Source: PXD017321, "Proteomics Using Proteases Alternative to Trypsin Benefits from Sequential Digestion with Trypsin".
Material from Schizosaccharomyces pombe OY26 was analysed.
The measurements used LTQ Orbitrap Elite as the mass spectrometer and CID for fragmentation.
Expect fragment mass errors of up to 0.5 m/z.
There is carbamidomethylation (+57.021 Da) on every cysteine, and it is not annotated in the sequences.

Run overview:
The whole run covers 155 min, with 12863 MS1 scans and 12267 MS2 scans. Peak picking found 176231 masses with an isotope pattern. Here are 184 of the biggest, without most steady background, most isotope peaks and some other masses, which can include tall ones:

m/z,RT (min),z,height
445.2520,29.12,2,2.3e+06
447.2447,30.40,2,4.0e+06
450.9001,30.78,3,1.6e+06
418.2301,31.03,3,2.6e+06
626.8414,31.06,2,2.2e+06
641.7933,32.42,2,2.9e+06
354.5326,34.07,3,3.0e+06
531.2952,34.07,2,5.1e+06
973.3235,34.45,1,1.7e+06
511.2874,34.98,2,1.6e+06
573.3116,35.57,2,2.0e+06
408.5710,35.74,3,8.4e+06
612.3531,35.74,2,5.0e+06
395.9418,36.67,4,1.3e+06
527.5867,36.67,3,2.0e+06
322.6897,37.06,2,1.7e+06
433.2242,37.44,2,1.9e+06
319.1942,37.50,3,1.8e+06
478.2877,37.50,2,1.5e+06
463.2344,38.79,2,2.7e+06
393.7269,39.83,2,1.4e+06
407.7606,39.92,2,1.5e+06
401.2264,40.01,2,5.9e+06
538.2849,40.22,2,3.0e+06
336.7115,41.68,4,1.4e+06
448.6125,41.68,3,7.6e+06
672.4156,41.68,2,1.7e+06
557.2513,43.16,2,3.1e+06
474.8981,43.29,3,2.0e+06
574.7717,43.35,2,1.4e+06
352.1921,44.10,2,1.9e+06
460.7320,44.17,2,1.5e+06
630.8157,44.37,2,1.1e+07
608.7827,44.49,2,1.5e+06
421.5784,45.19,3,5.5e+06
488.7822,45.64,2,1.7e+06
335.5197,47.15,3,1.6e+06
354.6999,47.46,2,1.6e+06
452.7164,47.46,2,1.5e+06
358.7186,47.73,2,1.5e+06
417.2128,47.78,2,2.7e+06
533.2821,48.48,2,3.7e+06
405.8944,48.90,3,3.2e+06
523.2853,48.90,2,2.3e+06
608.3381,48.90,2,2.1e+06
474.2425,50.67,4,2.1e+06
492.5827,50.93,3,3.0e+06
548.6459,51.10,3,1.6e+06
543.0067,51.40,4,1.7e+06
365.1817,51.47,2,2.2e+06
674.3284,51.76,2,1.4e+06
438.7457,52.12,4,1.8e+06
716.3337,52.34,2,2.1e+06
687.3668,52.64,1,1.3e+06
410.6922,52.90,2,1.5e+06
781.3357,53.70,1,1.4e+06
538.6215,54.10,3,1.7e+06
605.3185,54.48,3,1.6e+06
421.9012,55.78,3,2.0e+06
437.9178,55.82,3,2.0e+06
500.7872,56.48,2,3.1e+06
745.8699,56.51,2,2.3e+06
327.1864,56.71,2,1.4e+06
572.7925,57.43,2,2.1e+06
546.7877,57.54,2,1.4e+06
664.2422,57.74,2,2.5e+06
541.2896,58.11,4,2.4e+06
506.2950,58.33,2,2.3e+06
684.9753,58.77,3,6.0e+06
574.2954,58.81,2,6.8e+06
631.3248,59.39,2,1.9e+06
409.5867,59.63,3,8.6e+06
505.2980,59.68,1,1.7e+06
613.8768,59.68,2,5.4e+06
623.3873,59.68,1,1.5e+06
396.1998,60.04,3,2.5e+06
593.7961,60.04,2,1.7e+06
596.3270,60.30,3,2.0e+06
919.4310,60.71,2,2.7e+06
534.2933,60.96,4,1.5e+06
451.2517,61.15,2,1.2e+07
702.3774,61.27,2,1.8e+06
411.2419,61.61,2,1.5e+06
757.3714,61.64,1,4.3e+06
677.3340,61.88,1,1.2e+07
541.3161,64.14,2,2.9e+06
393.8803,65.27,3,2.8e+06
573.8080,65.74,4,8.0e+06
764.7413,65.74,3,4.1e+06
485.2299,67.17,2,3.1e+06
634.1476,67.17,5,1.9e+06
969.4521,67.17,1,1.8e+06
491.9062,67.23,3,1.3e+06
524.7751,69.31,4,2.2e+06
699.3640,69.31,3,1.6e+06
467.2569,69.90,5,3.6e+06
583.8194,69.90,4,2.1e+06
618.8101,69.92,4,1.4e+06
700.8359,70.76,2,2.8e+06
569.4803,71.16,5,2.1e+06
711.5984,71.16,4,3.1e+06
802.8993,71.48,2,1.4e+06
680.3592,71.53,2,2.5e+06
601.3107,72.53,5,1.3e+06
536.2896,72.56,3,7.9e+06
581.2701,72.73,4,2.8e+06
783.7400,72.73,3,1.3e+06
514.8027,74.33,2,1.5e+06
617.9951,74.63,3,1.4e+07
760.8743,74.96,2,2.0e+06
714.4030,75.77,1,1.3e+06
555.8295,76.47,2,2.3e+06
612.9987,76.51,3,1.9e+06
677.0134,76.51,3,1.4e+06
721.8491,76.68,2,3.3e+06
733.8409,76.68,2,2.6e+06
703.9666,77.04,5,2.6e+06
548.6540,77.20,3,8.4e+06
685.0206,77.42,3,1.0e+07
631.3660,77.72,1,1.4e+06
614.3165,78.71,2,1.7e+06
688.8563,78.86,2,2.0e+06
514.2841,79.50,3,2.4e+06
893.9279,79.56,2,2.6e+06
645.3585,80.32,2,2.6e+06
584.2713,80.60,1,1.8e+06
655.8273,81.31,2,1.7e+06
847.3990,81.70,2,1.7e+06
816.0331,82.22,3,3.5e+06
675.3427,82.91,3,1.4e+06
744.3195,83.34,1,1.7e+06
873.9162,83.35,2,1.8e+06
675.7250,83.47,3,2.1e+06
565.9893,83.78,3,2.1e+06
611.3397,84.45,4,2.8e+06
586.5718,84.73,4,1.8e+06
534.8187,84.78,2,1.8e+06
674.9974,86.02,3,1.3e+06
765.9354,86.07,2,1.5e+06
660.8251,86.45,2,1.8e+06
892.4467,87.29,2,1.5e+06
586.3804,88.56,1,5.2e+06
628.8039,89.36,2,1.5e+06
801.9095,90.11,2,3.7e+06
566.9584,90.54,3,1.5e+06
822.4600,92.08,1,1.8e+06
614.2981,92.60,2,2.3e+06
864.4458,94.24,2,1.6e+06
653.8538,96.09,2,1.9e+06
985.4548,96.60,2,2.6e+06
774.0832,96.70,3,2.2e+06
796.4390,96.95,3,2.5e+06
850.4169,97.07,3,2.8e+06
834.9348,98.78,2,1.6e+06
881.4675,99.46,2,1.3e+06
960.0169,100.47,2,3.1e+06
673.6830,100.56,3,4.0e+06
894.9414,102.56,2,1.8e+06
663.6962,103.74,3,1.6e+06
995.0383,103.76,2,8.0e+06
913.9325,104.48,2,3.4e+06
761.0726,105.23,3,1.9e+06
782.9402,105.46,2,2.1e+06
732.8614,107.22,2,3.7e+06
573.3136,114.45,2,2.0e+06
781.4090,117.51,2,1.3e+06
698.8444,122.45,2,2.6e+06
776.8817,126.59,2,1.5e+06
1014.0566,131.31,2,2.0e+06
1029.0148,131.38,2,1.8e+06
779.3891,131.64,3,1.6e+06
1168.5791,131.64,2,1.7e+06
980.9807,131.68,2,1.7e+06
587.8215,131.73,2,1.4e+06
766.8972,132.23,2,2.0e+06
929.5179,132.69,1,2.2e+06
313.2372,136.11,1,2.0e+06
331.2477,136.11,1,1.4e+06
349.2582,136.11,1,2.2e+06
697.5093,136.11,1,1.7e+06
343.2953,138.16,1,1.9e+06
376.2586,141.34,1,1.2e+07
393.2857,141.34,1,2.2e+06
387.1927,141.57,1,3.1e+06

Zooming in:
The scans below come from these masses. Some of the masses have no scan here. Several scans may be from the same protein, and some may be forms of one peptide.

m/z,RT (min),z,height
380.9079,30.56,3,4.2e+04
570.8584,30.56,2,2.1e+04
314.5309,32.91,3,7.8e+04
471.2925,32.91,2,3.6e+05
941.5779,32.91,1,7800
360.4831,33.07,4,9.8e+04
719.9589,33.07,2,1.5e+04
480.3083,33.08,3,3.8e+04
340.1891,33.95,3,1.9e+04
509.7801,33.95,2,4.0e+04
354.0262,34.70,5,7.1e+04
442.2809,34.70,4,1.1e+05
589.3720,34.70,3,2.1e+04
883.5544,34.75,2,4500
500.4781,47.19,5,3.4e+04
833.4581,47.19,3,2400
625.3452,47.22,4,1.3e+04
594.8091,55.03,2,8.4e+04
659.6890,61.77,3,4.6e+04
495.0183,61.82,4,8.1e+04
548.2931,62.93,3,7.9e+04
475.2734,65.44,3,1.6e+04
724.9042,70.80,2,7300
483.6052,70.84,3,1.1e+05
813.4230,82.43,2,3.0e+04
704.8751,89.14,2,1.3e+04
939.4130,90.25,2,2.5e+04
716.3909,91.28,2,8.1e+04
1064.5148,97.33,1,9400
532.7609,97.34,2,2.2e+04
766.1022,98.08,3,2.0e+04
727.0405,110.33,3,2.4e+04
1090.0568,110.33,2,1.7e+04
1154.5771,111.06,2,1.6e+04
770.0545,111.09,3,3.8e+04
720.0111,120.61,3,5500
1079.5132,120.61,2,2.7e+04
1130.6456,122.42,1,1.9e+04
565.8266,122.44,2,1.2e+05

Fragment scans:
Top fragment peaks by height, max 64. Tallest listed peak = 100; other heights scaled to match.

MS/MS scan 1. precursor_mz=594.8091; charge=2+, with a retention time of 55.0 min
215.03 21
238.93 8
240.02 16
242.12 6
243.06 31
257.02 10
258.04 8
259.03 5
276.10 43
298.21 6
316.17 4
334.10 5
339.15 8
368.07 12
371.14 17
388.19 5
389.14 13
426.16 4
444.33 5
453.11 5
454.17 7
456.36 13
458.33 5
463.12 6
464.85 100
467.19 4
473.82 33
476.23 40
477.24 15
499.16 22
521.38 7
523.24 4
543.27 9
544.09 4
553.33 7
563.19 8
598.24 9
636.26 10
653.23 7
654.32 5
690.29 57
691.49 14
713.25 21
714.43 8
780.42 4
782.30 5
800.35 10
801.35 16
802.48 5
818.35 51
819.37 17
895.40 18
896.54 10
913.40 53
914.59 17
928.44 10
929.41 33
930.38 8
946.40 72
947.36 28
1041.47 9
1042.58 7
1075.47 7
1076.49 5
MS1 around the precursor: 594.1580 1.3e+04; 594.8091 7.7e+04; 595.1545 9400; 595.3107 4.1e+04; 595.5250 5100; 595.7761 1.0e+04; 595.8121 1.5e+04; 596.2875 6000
Peptide: LEQQVDSLKE
Conf.: 0.99
Alternative assignments: n/a
From: Meiotically up-regulated gene 64 protein (mug64, Q10253)
Identified fragments:
215.03 a2
243.06 b2
276.10 y2
371.14 b3
389.14 y3
464.85 y8-H2O++
473.82 y8++
476.23 y4
477.24 y4 13C
499.16 b4
598.24 b5
690.29 y6
691.49 y6 13C
713.25 b6
714.43 b6 13C
782.30 b7-H2O
800.35 b7
801.35 y7-NH3
802.48 y7-NH3 13C
818.35 y7
819.37 y7 13C
895.40 b8-H2O
896.54 b8-H2O 13C
913.40 b8
914.59 b8 13C
928.44 y8-H2O
929.41 y8-NH3
930.38 y8-NH3 13C
946.40 y8
947.36 y8 13C
1041.47 b9
1042.58 b9 13C
1075.47 y9
1076.49 y9 13C

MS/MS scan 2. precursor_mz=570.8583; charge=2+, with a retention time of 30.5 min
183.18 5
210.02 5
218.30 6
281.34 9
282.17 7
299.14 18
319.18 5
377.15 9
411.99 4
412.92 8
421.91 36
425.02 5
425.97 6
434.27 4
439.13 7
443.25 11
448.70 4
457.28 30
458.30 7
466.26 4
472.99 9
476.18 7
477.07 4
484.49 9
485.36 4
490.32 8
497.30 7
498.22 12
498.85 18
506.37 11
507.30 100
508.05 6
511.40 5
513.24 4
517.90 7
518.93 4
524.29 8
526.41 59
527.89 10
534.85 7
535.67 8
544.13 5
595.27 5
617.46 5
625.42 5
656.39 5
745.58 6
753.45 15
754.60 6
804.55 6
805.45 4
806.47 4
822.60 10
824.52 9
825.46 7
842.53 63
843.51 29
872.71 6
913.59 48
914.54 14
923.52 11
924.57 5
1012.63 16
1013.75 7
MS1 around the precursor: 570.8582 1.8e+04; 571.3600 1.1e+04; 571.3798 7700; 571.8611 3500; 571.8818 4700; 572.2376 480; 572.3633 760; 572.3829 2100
Peptide: KVAPGAAKVTKA
Conf.: 0.99
Alternative assignments: n/a
From: Elongation factor 1-alpha-A (tef101, P0CT53) (or a close relative)
Identified fragments:
218.30 y2
281.34 b3-H2O
299.14 b3
319.18 y3
412.92 y9-H2O++
421.91 y9++
457.28 y10++
506.37 b6-H2O
507.30 y11++ or b6-NH3
524.29 b6
526.41 b11++
595.27 b7
617.46 y6
745.58 y8
804.55 b9-H2O
822.60 b9
824.52 y9-H2O
842.53 y9
843.51 y9 13C
913.59 y10
914.54 y10 13C
923.52 b10
924.57 b10 13C
1012.63 y11
1013.75 y11 13C

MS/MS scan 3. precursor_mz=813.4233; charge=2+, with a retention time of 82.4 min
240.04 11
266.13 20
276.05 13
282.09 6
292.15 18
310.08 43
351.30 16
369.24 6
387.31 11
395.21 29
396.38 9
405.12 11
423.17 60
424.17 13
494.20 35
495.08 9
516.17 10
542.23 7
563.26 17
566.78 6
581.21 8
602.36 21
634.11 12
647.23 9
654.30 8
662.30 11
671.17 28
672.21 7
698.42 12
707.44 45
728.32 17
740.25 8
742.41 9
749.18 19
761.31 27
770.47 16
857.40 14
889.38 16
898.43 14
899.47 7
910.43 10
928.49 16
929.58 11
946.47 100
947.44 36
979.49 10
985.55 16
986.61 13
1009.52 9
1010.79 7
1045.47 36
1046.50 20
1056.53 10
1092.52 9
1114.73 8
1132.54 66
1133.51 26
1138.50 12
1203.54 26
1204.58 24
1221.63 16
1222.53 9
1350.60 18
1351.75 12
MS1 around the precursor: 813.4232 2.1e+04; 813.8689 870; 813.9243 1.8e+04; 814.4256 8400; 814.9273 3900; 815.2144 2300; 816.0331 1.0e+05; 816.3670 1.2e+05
Peptide: [Gln->pyro-Glu]-QTPLASVGKNLEEKE
Conf.: 0.99
Alternative assignments: n/a
From: Meiotically up-regulated gene 64 protein (mug64, Q10253)
Identified fragments:
276.05 y2
282.09 a3
292.15 b3-H2O
310.08 b3
395.21 a4
405.12 y3 or b4-H2O
423.17 b4
424.17 b4 13C
494.20 b5
495.08 b5 13C
516.17 y4-H2O
563.26 b6-H2O
566.78 y10++
581.21 b6
602.36 y11++ or b12-H2O++
647.23 y5
662.30 b7-H2O
707.44 y13++
761.31 y6
889.38 y7
946.47 y8
947.44 y8 13C
979.49 b10
1045.47 y9
1046.50 y9 13C
1092.52 b11
1132.54 y10
1133.51 y10 13C
1203.54 y11
1221.63 b12
1222.53 b12 13C
1350.60 b13
1351.75 b13 13C

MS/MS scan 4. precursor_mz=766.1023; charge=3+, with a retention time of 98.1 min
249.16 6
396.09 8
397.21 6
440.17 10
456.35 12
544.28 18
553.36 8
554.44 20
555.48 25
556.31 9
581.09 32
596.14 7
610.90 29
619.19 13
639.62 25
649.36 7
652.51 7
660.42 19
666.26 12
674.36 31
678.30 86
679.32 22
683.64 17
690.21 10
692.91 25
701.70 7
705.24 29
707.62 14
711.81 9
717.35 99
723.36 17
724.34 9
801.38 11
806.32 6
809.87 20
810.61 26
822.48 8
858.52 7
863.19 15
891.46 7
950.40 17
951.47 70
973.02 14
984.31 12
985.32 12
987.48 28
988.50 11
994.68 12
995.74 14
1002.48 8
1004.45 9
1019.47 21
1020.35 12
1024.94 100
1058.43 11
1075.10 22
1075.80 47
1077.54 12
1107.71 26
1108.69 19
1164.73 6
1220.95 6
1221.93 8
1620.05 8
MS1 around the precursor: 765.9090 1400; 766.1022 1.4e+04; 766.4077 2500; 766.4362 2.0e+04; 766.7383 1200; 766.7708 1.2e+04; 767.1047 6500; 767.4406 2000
Peptide: not identified

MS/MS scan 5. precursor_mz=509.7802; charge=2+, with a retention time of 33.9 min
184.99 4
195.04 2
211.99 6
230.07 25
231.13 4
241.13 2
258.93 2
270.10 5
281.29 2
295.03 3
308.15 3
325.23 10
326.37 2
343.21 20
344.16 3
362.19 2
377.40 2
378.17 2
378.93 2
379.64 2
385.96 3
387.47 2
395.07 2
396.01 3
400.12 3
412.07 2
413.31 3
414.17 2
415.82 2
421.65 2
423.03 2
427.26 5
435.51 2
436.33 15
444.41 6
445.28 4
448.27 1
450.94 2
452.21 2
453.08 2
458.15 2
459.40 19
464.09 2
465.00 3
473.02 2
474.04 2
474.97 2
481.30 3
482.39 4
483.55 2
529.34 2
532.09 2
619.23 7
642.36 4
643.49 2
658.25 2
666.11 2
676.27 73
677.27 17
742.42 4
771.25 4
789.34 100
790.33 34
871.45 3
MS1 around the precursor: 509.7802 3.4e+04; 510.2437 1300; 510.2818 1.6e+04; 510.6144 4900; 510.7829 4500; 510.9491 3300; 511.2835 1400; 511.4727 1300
Peptide: TKIGSRVEE
Conf.: 0.99
Alternative assignments: n/a
From: Meiotically up-regulated gene 64 protein (mug64, Q10253)
Identified fragments:
211.99 b2-H2O
230.07 b2
325.23 b3-H2O
343.21 b3
400.12 b4
436.33 b8++
459.40 y8++
619.23 y5
658.25 y6-H2O
676.27 y6
677.27 y6 13C
742.42 b7
771.25 y7-H2O
789.34 y7
790.33 y7 13C
871.45 b8

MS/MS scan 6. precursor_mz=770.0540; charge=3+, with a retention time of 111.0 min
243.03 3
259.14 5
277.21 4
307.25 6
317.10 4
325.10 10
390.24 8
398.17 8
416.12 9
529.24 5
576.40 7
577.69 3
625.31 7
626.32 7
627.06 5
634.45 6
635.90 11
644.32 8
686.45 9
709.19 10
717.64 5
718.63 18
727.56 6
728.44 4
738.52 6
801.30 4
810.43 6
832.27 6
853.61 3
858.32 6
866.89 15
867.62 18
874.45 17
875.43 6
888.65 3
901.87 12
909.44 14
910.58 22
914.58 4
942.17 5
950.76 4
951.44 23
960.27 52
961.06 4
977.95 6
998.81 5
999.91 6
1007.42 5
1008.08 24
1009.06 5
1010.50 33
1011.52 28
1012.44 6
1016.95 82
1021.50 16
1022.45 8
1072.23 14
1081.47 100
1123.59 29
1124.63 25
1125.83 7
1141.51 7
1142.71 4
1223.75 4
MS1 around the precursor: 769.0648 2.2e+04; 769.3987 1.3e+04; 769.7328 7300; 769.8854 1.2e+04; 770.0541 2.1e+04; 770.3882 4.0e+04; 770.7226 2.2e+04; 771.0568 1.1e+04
Peptide: ATTKMGAGNPLSSAFGQISVLEE
Conf.: 0.90
Alternative assignments: n/a
From: Meiotically up-regulated gene 64 protein (mug64, Q10253)
Identified fragments:
259.14 y2-H2O
277.21 y2
390.24 y3
576.40 y5
810.43 b17++
832.27 b9
866.89 b18++
874.45 y8
875.43 y8 13C
901.87 b19-H2O++ or b19-NH3++
910.58 b19++
951.44 b20-H2O++ or b20-NH3++
960.27 b20++
1016.95 b21++
1021.50 y9
1022.45 y9 13C
1072.23 b22-H2O++
1081.47 b22++

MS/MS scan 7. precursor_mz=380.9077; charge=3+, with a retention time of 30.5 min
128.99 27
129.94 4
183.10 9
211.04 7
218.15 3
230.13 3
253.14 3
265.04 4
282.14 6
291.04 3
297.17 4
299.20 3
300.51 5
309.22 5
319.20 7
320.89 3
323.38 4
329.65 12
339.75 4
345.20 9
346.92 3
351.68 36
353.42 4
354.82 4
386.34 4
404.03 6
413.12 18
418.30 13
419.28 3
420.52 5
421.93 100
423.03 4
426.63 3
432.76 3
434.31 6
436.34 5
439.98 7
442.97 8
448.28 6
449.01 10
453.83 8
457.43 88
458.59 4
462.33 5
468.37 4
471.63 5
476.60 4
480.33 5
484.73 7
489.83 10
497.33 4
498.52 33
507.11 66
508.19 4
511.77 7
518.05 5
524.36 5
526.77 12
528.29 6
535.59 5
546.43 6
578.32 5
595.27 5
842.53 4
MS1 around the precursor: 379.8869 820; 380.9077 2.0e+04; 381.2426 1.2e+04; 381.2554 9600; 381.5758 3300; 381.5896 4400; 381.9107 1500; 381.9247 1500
Same neutral mass as scan 2, at another charge and at about the same time. Shared peaks include that scan's b6, b7, b11++, y2, y3, y9, y9++ and y10++.
Peptide: KVAPGAAKVTKA
Conf.: 0.99
Alternative assignments: n/a
From: Elongation factor 1-alpha-A (tef101, P0CT53) (or a close relative)
Identified fragments:
218.15 y2
299.20 b3
319.20 y3
345.20 y7++
351.68 b11+++
413.12 y9-H2O++ or y9-NH3++
418.30 y4
419.28 y4 13C
421.93 y9++
457.43 y10++
507.11 y11++
524.36 b6
526.77 b11++
546.43 y5
595.27 b7
842.53 y9

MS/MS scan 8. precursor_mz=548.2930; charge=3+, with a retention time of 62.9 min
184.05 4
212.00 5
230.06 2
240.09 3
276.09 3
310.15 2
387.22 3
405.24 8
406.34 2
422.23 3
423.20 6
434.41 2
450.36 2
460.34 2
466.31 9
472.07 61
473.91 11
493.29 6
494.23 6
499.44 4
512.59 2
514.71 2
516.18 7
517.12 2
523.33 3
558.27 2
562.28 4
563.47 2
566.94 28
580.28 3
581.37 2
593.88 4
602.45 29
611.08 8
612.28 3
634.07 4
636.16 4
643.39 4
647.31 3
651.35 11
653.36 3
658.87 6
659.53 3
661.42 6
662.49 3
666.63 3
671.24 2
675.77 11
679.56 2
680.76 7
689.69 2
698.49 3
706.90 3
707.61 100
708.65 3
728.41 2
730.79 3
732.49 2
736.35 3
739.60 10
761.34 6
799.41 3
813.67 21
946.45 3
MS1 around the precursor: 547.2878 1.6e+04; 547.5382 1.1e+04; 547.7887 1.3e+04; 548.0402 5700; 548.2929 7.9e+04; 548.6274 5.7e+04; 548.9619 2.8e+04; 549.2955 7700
Relative to scan 3, the neutral mass is about 17.03 Da heavier. Shared peaks include that scan's y2, y5, y6, y8, y10++ and y13++.
Peptide: QTPLASVGKNLEEKE
Conf.: 0.99
Alternative assignments: n/a
From: Meiotically up-regulated gene 64 protein (mug64, Q10253)
Identified fragments:
230.06 b2
276.09 y2
387.22 y3-H2O
405.24 y3
406.34 y3 13C
422.23 b4-H2O
466.31 y13-H2O+++ or y13-NH3+++
472.07 y13+++
473.91 y8++
523.33 y9++
566.94 y10++
580.28 b6-H2O
602.45 y11++
647.31 y5
658.87 y12++
675.77 b13-H2O++ or b13-NH3++
707.61 y13++
739.60 b14-H2O++
761.34 y6
946.45 y8

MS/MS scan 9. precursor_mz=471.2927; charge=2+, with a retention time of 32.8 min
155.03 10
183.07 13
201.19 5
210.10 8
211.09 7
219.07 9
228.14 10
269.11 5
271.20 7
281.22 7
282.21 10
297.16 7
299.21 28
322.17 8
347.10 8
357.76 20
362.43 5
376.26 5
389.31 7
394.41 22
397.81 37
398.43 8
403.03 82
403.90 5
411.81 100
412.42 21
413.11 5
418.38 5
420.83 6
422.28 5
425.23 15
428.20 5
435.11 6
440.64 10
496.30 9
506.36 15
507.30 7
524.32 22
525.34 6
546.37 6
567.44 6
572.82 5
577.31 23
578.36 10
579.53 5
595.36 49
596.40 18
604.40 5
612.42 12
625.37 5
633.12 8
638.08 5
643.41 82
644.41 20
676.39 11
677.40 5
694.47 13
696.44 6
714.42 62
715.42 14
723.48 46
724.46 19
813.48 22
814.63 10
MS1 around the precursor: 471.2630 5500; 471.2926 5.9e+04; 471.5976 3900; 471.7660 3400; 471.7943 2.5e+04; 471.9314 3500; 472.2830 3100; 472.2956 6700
Against scan 7, the neutral mass is about 199.13 Da lighter. Recurring here: that scan's b3, b6 and b7. Moved by the same mass, divided by the ion's charge: scan 7's y4 to 219.07 (y2 here), y5 to 347.10 (y3 here), y9 to 643.41 (y7 here), y9++ to 322.17 (y7++ here), y10++ to 357.76 (y8++ here).
Peptide: KVAPGAAKVT
Conf.: 0.99
Alternative assignments: n/a
From: Elongation factor 1-alpha-A (tef101, P0CT53) (or a close relative)
Identified fragments:
201.19 y2-H2O
210.10 b2-H2O
219.07 y2
228.14 b2
271.20 a3
281.22 b3-H2O
282.21 b3-NH3
299.21 b3
322.17 y7++
347.10 y3
357.76 y8++
411.81 b9++
418.38 y4
496.30 a6
506.36 b6-H2O
524.32 b6
525.34 b6 13C
546.37 y6
577.31 b7-H2O
595.36 b7
596.40 b7 13C
625.37 y7-H2O
643.41 y7
644.41 y7 13C
696.44 y8-H2O
714.42 y8
715.42 y8 13C
723.48 b8
724.46 b8 13C
813.48 y9
814.63 y9 13C

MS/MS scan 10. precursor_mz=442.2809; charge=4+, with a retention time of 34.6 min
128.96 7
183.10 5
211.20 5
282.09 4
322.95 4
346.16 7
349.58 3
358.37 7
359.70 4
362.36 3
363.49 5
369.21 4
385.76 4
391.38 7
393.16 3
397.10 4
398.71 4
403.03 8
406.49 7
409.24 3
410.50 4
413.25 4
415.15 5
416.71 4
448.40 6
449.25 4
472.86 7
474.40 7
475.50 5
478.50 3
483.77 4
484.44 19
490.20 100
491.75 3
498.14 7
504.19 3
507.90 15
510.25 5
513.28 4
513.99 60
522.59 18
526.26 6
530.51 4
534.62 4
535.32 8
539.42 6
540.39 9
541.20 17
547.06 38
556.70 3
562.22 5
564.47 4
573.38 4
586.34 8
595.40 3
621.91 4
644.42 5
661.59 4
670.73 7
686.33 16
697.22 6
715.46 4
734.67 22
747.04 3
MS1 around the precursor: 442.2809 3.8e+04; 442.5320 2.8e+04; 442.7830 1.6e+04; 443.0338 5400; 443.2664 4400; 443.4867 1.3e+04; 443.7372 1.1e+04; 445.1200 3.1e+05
Peptide: KVAPGAAKVTKAAVKAGAK
Conf.: 0.99
Alternative assignments: n/a
From: Elongation factor 1-alpha-A (tef101, P0CT53) (or a close relative)
Identified fragments:
346.16 y4
403.03 b9-H2O++
474.40 y5
490.20 y16+++
507.90 y17-H2O+++
513.99 y17+++
522.59 y11++
547.06 y18+++
573.38 y6
586.34 y12++
595.40 b7
644.42 y7
686.33 y15++
715.46 y8
734.67 y16++

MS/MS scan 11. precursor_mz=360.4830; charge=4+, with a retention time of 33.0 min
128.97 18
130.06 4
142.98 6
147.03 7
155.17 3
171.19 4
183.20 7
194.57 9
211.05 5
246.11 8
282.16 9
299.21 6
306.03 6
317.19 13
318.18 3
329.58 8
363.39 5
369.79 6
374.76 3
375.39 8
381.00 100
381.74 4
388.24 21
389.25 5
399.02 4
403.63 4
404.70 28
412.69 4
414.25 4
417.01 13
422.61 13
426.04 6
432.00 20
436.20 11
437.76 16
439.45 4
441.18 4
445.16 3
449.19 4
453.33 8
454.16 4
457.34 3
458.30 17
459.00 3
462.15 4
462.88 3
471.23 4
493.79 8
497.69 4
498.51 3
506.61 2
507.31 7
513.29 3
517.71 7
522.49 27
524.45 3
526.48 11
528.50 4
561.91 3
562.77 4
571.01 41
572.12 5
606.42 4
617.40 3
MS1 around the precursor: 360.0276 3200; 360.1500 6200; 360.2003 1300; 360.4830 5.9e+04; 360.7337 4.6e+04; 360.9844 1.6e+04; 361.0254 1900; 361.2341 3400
Against scan 2, the neutral mass is about 298.20 Da heavier. The peaks in common include scan 2's b6 and b11++. Moved by the same mass, divided by the ion's charge: scan 2's y3 to 617.40 (y6 here), y9++ to 571.01 (y12++ here).
Peptide: KVAPGAAKVTKAAVK
Conf.: 0.99
Alternative assignments: n/a
From: Elongation factor 1-alpha-A (tef101, P0CT53) (or a close relative)
Identified fragments:
147.03 y1
194.57 y4++
246.11 y2
282.16 b3-NH3 or y8+++
317.19 y3
329.58 y10+++
381.00 y12+++
388.24 y4
389.25 y4 13C
404.70 y13+++
422.61 y8++
436.20 b5-NH3
437.76 y14+++
458.30 y9++
522.49 y11++
524.45 b6
526.48 b11++
571.01 y12++
617.40 y6

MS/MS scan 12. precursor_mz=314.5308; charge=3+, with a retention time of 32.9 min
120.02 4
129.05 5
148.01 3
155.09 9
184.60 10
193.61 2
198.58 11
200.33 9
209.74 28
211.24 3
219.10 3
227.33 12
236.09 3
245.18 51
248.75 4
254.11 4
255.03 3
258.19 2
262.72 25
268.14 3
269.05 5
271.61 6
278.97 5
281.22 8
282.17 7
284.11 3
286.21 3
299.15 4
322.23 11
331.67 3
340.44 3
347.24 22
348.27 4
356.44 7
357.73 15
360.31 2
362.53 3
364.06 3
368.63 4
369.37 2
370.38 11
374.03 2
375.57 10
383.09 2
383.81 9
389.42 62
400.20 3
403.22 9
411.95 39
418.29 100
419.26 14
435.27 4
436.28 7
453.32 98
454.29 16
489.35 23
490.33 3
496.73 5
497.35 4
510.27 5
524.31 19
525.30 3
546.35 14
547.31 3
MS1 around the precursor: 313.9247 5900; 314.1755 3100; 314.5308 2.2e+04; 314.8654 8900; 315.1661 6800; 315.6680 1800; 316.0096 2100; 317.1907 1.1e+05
The same neutral mass as scan 9, at another charge and at about the same time. Recurring here: scan 9's b6, b9++, y2, y3, y4, y6, y7++ and y8++.
Peptide: KVAPGAAKVT
Conf.: 0.99
Alternative assignments: n/a
From: Elongation factor 1-alpha-A (tef101, P0CT53) (or a close relative)
Identified fragments:
120.02 y1
198.58 b4++
209.74 y4++
219.10 y2
227.33 b5++
245.18 y5++
262.72 b6++
281.22 b3-H2O
299.15 b3
322.23 y7++
347.24 y3
357.73 y8++
411.95 b9++
418.29 y4
419.26 y4 13C
453.32 b5
454.29 b5 13C
489.35 y5
490.33 y5 13C
524.31 b6
525.30 b6 13C
546.35 y6
547.31 y6 13C

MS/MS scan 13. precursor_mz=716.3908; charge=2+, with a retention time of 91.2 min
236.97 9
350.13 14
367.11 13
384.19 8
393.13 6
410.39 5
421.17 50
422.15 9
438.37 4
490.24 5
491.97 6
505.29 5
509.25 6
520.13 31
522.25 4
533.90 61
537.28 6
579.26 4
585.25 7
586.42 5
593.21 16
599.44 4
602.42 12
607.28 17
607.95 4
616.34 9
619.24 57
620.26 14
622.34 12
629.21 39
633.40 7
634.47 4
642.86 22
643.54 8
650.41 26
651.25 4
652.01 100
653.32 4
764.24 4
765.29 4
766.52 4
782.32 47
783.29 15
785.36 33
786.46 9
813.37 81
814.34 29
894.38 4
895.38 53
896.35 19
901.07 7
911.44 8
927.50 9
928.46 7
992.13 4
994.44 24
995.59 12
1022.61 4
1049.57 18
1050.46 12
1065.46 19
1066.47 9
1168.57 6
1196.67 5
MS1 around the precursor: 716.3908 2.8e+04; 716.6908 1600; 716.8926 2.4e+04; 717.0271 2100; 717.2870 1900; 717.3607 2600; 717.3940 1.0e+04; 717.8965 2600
Peptide: [Gln->pyro-Glu]-QVRAVLYPRFAE
Conf.: 0.99
Alternative assignments: n/a
From: Meiotically up-regulated gene 64 protein (mug64, Q10253)
Identified fragments:
350.13 b3-NH3
367.11 b3
421.17 b4-NH3
422.15 b4-NH3 13C
509.25 a5
520.13 b5-NH3
522.25 y4
537.28 b5
602.42 y10-H2O++
607.28 b10++
619.24 y5
620.26 y5 13C
622.34 a6
633.40 b6-NH3
634.47 b6-NH3 13C
642.86 b11++
650.41 b6
651.25 b6 13C
652.01 y11-H2O++
764.24 y6-H2O
765.29 y6-NH3
782.32 y6
783.29 y6 13C
813.37 b7
814.34 b7 13C
895.38 y7
896.35 y7 13C
994.44 y8
995.59 y8 13C
1049.57 b9-NH3
1050.46 b9-NH3 13C
1065.46 y9
1196.67 b10-NH3

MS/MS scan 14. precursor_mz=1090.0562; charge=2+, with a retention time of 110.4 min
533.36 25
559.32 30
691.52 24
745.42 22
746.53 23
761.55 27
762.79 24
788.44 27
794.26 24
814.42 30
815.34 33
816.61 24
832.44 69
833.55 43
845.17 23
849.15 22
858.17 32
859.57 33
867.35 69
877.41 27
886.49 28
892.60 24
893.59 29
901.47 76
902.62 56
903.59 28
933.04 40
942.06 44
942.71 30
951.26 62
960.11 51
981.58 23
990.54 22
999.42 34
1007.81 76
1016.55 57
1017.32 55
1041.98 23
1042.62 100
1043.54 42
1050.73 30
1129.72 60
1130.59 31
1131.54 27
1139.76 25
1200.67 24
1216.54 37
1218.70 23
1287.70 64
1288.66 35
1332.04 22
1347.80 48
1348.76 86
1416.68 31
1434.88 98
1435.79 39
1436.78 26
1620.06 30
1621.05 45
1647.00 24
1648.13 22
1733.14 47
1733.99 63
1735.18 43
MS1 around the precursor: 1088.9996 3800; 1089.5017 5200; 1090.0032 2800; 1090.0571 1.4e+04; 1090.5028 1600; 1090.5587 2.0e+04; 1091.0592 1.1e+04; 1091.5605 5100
Against scan 6, this peptide measures about 129.04 Da lighter. The peaks in common include scan 6's b9 and b20++. Moved by the same mass: scan 6's y8 to 745.42 (y7 here), y9 to 892.60 (y8 here).
Peptide: ATTKMGAGNPLSSAFGQISVLE
Conf.: 0.99
Alternative assignments: n/a
From: Meiotically up-regulated gene 64 protein (mug64, Q10253)
Identified fragments:
533.36 b5
745.42 y7
746.53 b16++
814.42 b9-H2O
832.44 b9
833.55 b9 13C
892.60 y8
960.11 b20++
1042.62 b11
1043.54 b11 13C
1050.73 y10
1129.72 b12
1130.59 b12 13C
1216.54 b13
1287.70 b14
1288.66 b14 13C
1347.80 y13
1434.88 b15
1435.79 b15 13C
1620.06 b17
1647.00 y17
1648.13 y17 13C
1733.14 b18

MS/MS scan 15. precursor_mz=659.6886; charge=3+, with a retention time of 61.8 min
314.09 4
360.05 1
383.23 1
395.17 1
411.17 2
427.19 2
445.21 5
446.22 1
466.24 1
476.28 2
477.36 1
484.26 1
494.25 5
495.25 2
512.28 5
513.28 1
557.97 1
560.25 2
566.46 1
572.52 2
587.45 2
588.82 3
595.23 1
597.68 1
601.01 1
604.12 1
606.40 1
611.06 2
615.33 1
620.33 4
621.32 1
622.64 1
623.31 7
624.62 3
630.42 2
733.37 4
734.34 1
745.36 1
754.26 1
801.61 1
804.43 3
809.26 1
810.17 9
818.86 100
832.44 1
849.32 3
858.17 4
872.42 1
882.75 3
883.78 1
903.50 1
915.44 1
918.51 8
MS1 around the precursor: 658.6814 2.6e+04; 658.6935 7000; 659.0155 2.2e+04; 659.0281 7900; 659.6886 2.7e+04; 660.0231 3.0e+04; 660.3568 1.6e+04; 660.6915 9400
Peptide: AAAKPSRTLYNAISRAASE
Conf.: 0.99
Alternative assignments: n/a
From: Meiotically up-regulated gene 64 protein (mug64, Q10253)
Identified fragments:
620.33 y6
621.32 y6 13C
733.37 y7
734.34 y7 13C
804.43 y8
810.17 y15-NH3++
818.86 y15++
882.75 y16++
918.51 y9

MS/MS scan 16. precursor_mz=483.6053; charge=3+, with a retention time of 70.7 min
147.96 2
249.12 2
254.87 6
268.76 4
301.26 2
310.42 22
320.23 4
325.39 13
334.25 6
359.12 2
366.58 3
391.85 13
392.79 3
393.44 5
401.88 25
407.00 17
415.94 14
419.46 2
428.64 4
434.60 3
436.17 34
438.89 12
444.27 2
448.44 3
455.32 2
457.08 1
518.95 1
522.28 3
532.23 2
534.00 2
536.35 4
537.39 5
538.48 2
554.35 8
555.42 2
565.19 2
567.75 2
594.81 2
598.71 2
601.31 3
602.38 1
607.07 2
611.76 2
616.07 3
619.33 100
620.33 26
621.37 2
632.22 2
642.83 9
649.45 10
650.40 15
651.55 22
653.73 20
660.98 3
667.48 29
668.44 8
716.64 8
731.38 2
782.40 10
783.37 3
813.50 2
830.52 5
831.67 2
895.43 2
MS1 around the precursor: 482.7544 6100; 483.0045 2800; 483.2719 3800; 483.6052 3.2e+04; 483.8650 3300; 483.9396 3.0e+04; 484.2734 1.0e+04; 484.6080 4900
Against scan 13, the neutral mass is about 17.03 Da heavier. Recurring here: scan 13's y4, y5, y6 and y7. Moved by the same mass, divided by the ion's charge: that scan's b5 to 554.35, b6 to 667.48, b7 to 830.52, b10++ to 616.07, b11++ to 651.55.
Peptide: QVRAVLYPRFAE
Conf.: 0.99
Alternative assignments: n/a
From: Meiotically up-regulated gene 64 protein (mug64, Q10253)
Identified fragments:
147.96 y1
310.42 y5++
325.39 b6-H2O++
334.25 b6++
391.85 y6++
407.00 b7-H2O++
415.94 b7++
448.44 y7++
455.32 b4
522.28 y4
536.35 b5-H2O
537.39 b5-NH3
538.48 b5-NH3 13C
554.35 b5
555.42 b5 13C
601.31 y5-H2O
602.38 y5-H2O 13C
616.07 b10++
619.33 y5
620.33 y5 13C
642.83 b11-NH3++ or b11-H2O++
649.45 b6-H2O
650.40 b6-NH3
651.55 b11++
660.98 y11++
667.48 b6
668.44 b6 13C
782.40 y6
783.37 y6 13C
830.52 b7
831.67 b7 13C
895.43 y7

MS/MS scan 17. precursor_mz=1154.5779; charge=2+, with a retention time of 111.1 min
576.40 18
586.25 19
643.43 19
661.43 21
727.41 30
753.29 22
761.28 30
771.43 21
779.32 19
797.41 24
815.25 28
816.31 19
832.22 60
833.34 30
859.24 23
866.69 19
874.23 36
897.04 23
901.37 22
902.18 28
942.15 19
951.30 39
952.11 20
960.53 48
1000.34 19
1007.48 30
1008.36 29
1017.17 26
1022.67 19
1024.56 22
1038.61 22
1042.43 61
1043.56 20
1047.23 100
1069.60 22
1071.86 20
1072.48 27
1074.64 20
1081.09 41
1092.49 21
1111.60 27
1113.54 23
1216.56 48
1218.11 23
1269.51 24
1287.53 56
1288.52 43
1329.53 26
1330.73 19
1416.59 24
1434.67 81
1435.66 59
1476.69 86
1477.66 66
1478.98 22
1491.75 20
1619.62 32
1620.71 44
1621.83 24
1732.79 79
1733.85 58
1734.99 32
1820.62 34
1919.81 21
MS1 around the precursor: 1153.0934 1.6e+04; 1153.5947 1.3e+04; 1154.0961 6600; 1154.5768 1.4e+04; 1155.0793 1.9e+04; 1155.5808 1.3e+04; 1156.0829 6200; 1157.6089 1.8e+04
The same neutral mass as scan 6, in a different charge state and at about the same time. Shared peaks include that scan's b9, b22++, y5 and y8.
Peptide: ATTKMGAGNPLSSAFGQISVLEE
Conf.: 0.90
Alternative assignments: n/a
From: Meiotically up-regulated gene 64 protein (mug64, Q10253)
Identified fragments:
576.40 y5
815.25 b9-NH3
816.31 b9-NH3 13C
832.22 b9
833.34 b9 13C
874.23 y8
901.37 a10
1042.43 b11
1043.56 b11 13C
1081.09 b22++
1092.49 y10
1216.56 b13
1269.51 b14-H2O
1287.53 b14
1288.52 b14 13C
1416.59 b15-H2O
1434.67 b15
1435.66 b15 13C
1476.69 y14
1477.66 y14 13C
1491.75 b16
1619.62 b17
1732.79 b18
1733.85 b18 13C

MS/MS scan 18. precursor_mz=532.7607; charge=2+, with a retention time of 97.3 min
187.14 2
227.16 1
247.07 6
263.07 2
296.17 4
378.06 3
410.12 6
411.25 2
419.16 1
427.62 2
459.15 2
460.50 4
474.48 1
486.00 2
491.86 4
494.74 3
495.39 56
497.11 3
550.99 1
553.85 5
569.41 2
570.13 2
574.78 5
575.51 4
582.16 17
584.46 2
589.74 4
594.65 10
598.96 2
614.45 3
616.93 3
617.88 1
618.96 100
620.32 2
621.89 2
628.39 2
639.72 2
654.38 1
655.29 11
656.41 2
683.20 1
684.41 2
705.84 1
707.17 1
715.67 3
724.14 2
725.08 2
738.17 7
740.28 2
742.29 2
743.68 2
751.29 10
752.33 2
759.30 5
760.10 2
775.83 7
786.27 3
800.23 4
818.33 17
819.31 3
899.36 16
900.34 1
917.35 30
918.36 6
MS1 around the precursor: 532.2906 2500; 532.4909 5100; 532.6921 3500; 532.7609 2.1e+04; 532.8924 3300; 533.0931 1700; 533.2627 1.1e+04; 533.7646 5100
Peptide: LSLPEDYVE
Conf.: 0.95
Alternative assignments: n/a
From: Meiotically up-regulated gene 64 protein (mug64, Q10253)
Identified fragments:
247.07 y2
296.17 b3-H2O
410.12 y3
655.29 b6
656.41 b6 13C
751.29 y6
752.33 y6 13C
800.23 b7-H2O
818.33 b7
819.31 b7 13C
899.36 b8-H2O
900.34 b8-H2O 13C
917.35 b8
918.36 b8 13C

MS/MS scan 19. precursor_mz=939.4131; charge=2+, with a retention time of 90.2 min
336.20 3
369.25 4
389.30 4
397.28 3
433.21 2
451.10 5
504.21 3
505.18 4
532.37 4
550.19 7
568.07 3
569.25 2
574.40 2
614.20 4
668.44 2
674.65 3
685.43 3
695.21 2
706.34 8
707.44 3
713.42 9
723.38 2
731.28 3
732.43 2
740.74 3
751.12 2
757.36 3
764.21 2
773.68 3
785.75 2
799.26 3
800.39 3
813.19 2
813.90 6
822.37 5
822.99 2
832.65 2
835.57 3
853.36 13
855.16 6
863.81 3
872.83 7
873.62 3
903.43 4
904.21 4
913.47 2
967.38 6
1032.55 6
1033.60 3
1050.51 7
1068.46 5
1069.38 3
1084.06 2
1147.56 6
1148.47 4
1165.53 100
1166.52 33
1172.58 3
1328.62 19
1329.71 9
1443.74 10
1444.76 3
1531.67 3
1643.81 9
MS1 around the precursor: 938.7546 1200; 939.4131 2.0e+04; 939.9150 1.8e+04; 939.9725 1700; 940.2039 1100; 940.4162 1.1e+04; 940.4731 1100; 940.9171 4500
Peptide: VDGYDYPTNFRDSITD
Conf.: 0.99
Alternative assignments: n/a
From: Meiotically up-regulated gene 64 protein (mug64, Q10253)
Identified fragments:
685.43 a6
695.21 b6-H2O
706.34 y6
707.44 y6 13C
713.42 b6 or y12-H2O++
853.36 y7
967.38 y8
1050.51 y9-H2O
1068.46 y9
1069.38 y9 13C
1147.56 y10-H2O
1165.53 y10
1166.52 y10 13C
1172.58 b10
1328.62 y11 or b11
1443.74 y12
1444.76 y12 13C
1643.81 b14

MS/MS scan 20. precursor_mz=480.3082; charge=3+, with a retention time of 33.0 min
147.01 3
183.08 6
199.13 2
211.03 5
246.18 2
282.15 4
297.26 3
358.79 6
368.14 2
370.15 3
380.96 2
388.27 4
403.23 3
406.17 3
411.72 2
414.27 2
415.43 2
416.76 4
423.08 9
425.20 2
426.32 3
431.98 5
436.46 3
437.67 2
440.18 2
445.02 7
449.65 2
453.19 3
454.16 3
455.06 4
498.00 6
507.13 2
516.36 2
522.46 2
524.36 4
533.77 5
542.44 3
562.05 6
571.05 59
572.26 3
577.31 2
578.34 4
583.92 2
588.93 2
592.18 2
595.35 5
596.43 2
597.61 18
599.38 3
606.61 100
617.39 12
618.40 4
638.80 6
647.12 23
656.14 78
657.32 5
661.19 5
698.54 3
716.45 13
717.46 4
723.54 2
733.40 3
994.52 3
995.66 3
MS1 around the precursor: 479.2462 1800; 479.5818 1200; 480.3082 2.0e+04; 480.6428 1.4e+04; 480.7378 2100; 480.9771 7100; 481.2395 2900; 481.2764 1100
Same neutral mass as scan 11, at another charge and at about the same time. Shared peaks include scan 11's b6, y2, y4, y6, y8++, y11++ and y12++.
Peptide: KVAPGAAKVTKAAVK
Conf.: 0.99
Alternative assignments: n/a
From: Elongation factor 1-alpha-A (tef101, P0CT53) (or a close relative)
Identified fragments:
246.18 y2
358.79 y7++
388.27 y4
423.08 y8++
516.36 y5
522.46 y11++
524.36 b6
571.05 y12++
577.31 b7-H2O
595.35 b7
596.43 b7 13C
597.61 b13++ or y13-H2O++
599.38 y6-H2O
606.61 y13++
617.39 y6
618.40 y6 13C
647.12 b14++ or y14-H2O++
656.14 y14++
716.45 y7
717.46 y7 13C
723.54 b8

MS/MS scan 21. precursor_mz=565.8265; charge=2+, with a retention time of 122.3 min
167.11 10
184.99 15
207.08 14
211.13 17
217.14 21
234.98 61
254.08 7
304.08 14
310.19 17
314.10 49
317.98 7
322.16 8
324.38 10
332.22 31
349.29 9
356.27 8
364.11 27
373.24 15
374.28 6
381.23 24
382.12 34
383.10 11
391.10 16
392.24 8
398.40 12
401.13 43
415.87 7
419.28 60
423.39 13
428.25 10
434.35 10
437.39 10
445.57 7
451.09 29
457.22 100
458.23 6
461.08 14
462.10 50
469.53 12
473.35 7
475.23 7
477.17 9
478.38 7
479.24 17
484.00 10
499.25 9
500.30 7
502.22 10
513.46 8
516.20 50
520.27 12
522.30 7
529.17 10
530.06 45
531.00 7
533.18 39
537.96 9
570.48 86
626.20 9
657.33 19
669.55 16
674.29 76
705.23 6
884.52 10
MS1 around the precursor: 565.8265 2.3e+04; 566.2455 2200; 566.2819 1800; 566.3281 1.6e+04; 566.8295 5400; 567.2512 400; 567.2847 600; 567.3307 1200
Peptide: AYNLVLPIVE
Conf.: 0.95
Alternative assignments: n/a
From: Meiotically up-regulated gene 64 protein (mug64, Q10253)
Identified fragments:
207.08 a2
217.14 b2-H2O
234.98 b2
349.29 b3
457.22 y4
458.23 y4 13C
462.10 b4
570.48 y5
657.33 b6-NH3
669.55 y6
674.29 b6
884.52 b8

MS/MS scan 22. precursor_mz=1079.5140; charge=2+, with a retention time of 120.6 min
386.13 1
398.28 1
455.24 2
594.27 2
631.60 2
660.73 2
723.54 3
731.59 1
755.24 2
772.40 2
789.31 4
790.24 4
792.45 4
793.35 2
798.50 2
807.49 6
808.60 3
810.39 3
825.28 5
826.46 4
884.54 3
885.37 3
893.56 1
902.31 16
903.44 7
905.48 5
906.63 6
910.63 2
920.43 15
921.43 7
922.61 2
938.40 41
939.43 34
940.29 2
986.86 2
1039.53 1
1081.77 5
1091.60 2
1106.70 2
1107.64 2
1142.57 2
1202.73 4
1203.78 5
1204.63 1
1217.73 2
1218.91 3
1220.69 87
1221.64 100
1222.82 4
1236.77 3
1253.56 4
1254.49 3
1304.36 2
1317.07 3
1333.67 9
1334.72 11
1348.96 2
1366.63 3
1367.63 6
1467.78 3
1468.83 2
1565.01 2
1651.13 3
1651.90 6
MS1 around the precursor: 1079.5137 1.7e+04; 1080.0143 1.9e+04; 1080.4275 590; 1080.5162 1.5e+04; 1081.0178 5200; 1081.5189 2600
Peptide: SEQYSTEIPAFLTSNTLQE
Conf.: 0.90
Alternative assignments: n/a
From: 5'-AMP-activated protein kinase subunit beta (amk2, P78789)
Identified fragments:
792.45 y7
793.35 y7 13C
825.28 b7
905.48 y8
920.43 b8-H2O
938.40 b8
1202.73 y11-H2O
1220.69 y11
1253.56 b11
1254.49 b11 13C
1333.67 y12
1366.63 b12
1467.78 b13
1468.83 b13 13C

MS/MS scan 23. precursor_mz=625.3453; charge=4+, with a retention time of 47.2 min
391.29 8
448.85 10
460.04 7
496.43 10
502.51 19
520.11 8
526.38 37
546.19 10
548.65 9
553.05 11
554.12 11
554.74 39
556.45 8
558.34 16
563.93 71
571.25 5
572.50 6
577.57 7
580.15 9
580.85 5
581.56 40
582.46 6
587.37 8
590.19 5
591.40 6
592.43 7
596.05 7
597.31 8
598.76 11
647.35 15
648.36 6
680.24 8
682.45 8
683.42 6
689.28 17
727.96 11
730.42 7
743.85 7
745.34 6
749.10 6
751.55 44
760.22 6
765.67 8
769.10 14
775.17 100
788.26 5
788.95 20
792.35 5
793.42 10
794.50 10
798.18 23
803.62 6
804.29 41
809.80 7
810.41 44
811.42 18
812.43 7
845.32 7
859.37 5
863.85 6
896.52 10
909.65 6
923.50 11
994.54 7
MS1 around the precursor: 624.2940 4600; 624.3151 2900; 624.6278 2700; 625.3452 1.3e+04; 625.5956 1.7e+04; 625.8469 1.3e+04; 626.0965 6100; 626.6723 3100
Peptide: RGVIQKVDQHSKQAIYTRAAASA
Conf.: 0.99
Alternative assignments: n/a
From: Small ribosomal subunit protein eS25B (rps2501, O74172)
Identified fragments:
391.29 b7++
448.85 b8++
502.51 b13+++
526.38 a5 or b14+++
546.19 y6
563.93 b15+++
581.56 b10++
647.35 y7
648.36 y7 13C
682.45 b6
689.28 b12++
775.17 b21+++
810.41 y8
811.42 y8 13C
896.52 b8
923.50 y9
994.54 y10

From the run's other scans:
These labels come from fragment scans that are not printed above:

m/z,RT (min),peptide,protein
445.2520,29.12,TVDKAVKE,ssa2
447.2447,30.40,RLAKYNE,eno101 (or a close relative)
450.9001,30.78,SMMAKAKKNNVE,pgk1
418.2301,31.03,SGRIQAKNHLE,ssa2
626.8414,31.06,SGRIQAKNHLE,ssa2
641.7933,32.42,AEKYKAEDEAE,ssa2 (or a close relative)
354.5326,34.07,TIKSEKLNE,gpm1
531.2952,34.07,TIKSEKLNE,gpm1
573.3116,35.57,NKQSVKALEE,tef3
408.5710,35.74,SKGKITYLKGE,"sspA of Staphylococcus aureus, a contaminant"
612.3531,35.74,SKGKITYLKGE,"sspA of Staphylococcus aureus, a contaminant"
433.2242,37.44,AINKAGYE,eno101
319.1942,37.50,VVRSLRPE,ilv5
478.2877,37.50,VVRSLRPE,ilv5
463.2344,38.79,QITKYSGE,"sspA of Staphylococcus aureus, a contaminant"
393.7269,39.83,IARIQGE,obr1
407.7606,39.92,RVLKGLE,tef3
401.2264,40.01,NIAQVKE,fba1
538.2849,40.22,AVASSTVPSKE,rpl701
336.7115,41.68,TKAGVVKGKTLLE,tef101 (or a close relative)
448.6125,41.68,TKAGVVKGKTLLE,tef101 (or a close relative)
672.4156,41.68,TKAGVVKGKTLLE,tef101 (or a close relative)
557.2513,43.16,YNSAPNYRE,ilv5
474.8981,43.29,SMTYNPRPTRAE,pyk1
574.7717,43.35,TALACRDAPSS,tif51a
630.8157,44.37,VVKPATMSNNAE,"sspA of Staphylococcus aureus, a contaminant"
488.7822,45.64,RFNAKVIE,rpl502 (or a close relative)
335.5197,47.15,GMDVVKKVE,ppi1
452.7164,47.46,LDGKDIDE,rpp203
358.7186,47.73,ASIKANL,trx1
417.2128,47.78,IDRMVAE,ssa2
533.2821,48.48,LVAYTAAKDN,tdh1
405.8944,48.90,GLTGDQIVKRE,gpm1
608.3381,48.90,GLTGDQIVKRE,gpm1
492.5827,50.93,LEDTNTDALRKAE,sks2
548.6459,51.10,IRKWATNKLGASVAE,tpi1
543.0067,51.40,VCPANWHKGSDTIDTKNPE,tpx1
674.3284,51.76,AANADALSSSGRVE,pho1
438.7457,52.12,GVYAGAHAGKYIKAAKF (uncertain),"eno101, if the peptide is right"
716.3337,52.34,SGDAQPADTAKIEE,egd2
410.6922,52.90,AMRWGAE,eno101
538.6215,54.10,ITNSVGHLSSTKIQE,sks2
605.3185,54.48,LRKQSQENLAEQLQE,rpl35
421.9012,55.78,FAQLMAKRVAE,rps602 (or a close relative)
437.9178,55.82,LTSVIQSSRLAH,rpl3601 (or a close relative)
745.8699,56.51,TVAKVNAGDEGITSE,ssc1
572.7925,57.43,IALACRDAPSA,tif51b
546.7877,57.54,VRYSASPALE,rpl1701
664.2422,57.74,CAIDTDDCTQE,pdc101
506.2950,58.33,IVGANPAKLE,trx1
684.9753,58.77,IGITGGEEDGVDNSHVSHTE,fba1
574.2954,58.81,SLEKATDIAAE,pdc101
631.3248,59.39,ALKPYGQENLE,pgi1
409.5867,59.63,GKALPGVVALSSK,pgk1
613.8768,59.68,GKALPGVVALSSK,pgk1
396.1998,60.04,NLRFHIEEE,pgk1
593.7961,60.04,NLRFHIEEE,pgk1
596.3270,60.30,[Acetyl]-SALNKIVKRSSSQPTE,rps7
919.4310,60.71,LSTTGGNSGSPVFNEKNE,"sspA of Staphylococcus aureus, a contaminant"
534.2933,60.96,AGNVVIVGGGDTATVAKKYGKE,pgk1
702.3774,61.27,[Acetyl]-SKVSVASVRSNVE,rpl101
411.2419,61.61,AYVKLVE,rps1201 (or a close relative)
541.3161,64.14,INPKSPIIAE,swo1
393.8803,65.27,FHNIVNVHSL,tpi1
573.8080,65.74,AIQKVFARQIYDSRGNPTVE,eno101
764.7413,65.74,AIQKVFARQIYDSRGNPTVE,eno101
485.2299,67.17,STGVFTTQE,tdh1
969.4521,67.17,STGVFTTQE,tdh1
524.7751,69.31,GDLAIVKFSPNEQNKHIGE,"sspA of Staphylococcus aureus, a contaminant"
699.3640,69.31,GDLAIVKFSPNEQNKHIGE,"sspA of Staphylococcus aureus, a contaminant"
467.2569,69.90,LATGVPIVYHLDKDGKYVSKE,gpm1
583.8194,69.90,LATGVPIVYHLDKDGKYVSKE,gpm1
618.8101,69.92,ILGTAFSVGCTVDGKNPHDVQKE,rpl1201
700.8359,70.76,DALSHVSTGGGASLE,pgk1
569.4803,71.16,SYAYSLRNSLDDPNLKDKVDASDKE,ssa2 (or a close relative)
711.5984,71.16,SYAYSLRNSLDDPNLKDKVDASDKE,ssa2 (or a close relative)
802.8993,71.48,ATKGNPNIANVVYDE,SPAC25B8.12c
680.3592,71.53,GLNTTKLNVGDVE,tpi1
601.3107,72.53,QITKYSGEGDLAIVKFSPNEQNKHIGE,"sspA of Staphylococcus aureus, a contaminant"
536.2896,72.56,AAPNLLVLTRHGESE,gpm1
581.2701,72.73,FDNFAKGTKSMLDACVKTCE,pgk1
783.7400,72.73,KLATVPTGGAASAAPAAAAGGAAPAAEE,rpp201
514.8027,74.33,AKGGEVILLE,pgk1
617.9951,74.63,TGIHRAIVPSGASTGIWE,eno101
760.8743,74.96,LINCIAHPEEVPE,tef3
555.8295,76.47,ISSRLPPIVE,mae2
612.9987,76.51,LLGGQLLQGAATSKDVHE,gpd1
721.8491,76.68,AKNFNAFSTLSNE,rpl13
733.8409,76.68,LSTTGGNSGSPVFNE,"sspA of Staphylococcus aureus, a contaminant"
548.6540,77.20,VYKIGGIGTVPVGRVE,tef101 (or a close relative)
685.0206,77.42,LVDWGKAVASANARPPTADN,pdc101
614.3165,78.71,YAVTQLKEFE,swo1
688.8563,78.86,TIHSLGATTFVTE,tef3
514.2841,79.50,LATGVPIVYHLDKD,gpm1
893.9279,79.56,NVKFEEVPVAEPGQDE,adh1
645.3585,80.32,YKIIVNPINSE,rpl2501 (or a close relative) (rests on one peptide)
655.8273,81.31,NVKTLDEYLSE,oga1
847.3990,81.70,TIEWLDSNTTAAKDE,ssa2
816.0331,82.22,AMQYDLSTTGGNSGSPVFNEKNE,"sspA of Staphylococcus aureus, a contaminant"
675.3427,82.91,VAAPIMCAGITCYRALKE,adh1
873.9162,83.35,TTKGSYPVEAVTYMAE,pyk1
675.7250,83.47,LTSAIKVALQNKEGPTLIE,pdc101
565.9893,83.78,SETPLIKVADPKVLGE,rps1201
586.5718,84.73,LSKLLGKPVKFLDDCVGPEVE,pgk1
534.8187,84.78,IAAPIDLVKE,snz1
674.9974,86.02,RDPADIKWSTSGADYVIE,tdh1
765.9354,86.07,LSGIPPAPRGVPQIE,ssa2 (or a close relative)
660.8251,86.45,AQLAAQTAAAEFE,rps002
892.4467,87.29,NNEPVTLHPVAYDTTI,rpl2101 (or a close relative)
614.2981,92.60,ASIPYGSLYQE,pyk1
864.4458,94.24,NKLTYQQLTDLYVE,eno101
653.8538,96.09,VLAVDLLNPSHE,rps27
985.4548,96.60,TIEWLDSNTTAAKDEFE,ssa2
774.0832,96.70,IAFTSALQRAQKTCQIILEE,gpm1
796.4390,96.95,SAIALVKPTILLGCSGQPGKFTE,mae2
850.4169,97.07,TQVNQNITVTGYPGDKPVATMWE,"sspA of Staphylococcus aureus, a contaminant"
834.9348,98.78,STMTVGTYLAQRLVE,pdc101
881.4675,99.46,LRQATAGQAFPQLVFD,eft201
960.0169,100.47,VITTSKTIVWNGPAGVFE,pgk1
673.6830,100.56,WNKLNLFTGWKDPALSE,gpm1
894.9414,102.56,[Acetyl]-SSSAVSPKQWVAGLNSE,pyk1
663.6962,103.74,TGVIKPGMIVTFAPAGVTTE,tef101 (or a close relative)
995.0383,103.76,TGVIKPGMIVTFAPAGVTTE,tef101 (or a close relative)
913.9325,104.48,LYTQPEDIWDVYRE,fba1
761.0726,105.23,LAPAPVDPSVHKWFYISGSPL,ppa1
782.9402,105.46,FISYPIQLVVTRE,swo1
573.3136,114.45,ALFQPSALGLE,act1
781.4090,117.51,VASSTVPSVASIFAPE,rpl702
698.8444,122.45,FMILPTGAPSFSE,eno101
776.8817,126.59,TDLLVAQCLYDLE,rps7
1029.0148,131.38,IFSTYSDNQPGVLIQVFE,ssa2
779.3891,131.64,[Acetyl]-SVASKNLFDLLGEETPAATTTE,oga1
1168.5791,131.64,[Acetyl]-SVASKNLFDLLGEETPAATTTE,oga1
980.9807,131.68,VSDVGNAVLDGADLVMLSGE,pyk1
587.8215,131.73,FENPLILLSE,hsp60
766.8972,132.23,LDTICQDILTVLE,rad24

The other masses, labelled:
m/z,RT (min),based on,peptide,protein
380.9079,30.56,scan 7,KVAPGAAKVTKA,tef101 (or a close relative)
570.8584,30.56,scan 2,KVAPGAAKVTKA,tef101 (or a close relative)
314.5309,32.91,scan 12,KVAPGAAKVT,tef101 (or a close relative)
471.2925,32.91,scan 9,KVAPGAAKVT,tef101 (or a close relative)
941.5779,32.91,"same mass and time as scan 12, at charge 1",KVAPGAAKVT,tef101 (or a close relative)
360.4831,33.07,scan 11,KVAPGAAKVTKAAVK,tef101 (or a close relative)
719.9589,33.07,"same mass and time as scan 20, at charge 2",KVAPGAAKVTKAAVK,tef101 (or a close relative)
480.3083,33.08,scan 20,KVAPGAAKVTKAAVK,tef101 (or a close relative)
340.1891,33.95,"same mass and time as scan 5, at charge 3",TKIGSRVEE,mug64
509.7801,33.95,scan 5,TKIGSRVEE,mug64
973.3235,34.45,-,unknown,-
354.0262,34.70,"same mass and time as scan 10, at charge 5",KVAPGAAKVTKAAVKAGAK,tef101 (or a close relative)
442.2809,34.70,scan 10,KVAPGAAKVTKAAVKAGAK,tef101 (or a close relative)
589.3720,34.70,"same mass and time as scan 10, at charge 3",KVAPGAAKVTKAAVKAGAK,tef101 (or a close relative)
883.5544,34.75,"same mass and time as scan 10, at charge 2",KVAPGAAKVTKAAVKAGAK,tef101 (or a close relative)
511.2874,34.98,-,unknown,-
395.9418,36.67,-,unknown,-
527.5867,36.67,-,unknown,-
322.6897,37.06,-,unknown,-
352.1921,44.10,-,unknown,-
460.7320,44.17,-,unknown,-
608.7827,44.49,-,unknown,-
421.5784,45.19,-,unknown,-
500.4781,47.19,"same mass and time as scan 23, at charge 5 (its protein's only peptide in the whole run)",RGVIQKVDQHSKQAIYTRAAASA,rps2501 (rests on one peptide)
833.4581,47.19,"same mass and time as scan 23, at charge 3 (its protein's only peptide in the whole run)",RGVIQKVDQHSKQAIYTRAAASA,rps2501 (rests on one peptide)
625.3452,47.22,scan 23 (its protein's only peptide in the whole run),RGVIQKVDQHSKQAIYTRAAASA,rps2501 (rests on one peptide)
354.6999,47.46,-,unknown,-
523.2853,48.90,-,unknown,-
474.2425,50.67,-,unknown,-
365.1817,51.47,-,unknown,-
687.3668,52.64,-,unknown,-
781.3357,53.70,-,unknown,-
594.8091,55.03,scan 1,LEQQVDSLKE,mug64
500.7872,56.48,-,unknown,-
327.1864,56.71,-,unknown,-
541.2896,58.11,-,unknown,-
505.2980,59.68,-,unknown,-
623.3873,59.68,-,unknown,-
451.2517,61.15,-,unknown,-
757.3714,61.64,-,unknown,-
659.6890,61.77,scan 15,AAAKPSRTLYNAISRAASE,mug64
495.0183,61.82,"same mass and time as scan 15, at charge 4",AAAKPSRTLYNAISRAASE,mug64
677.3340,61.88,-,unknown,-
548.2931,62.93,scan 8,QTPLASVGKNLEEKE,mug64
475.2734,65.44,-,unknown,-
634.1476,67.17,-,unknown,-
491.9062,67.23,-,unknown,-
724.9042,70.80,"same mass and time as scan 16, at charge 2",QVRAVLYPRFAE,mug64
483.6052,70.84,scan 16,QVRAVLYPRFAE,mug64
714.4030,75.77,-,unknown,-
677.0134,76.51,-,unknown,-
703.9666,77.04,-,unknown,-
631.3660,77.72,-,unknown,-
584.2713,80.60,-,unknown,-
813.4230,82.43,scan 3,[Gln->pyro-Glu]-QTPLASVGKNLEEKE,mug64
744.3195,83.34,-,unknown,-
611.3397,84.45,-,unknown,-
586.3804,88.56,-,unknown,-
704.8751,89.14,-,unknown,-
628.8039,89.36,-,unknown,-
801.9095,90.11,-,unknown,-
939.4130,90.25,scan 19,VDGYDYPTNFRDSITD,mug64
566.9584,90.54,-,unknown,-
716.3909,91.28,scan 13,[Gln->pyro-Glu]-QVRAVLYPRFAE,mug64
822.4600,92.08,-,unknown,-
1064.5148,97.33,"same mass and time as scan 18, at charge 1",LSLPEDYVE,mug64
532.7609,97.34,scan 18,LSLPEDYVE,mug64
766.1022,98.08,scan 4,unknown,-
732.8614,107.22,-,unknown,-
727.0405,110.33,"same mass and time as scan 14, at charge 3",ATTKMGAGNPLSSAFGQISVLE,mug64
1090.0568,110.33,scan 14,ATTKMGAGNPLSSAFGQISVLE,mug64
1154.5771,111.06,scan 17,ATTKMGAGNPLSSAFGQISVLEE,mug64
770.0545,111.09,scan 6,ATTKMGAGNPLSSAFGQISVLEE,mug64
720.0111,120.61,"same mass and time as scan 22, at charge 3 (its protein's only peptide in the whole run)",SEQYSTEIPAFLTSNTLQE,amk2 (rests on one peptide)
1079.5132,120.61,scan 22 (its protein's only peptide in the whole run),SEQYSTEIPAFLTSNTLQE,amk2 (rests on one peptide)
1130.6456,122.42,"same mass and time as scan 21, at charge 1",AYNLVLPIVE,mug64
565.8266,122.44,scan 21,AYNLVLPIVE,mug64
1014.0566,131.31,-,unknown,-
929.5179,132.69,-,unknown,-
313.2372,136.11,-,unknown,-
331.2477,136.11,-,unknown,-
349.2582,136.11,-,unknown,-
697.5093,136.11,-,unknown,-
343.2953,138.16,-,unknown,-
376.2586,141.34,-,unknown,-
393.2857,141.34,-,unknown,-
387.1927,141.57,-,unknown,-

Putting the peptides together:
- Scans 1, 3, 5, 6, 8, 13, 14, 15, 16, 17, 18, 19 and 21: 10 peptides of Meiotically up-regulated gene 64 protein (mug64, Q10253). These scans cover residues 32-69, 73-88, 108-164 and 184-195 of its 286 residues.
- Scans 2, 7, 9, 10, 11, 12 and 20: 4 peptides of Elongation factor 1-alpha-A (tef101, P0CT53). These scans cover residues 441-459 of its 460 residues. Each could also come from a close relative.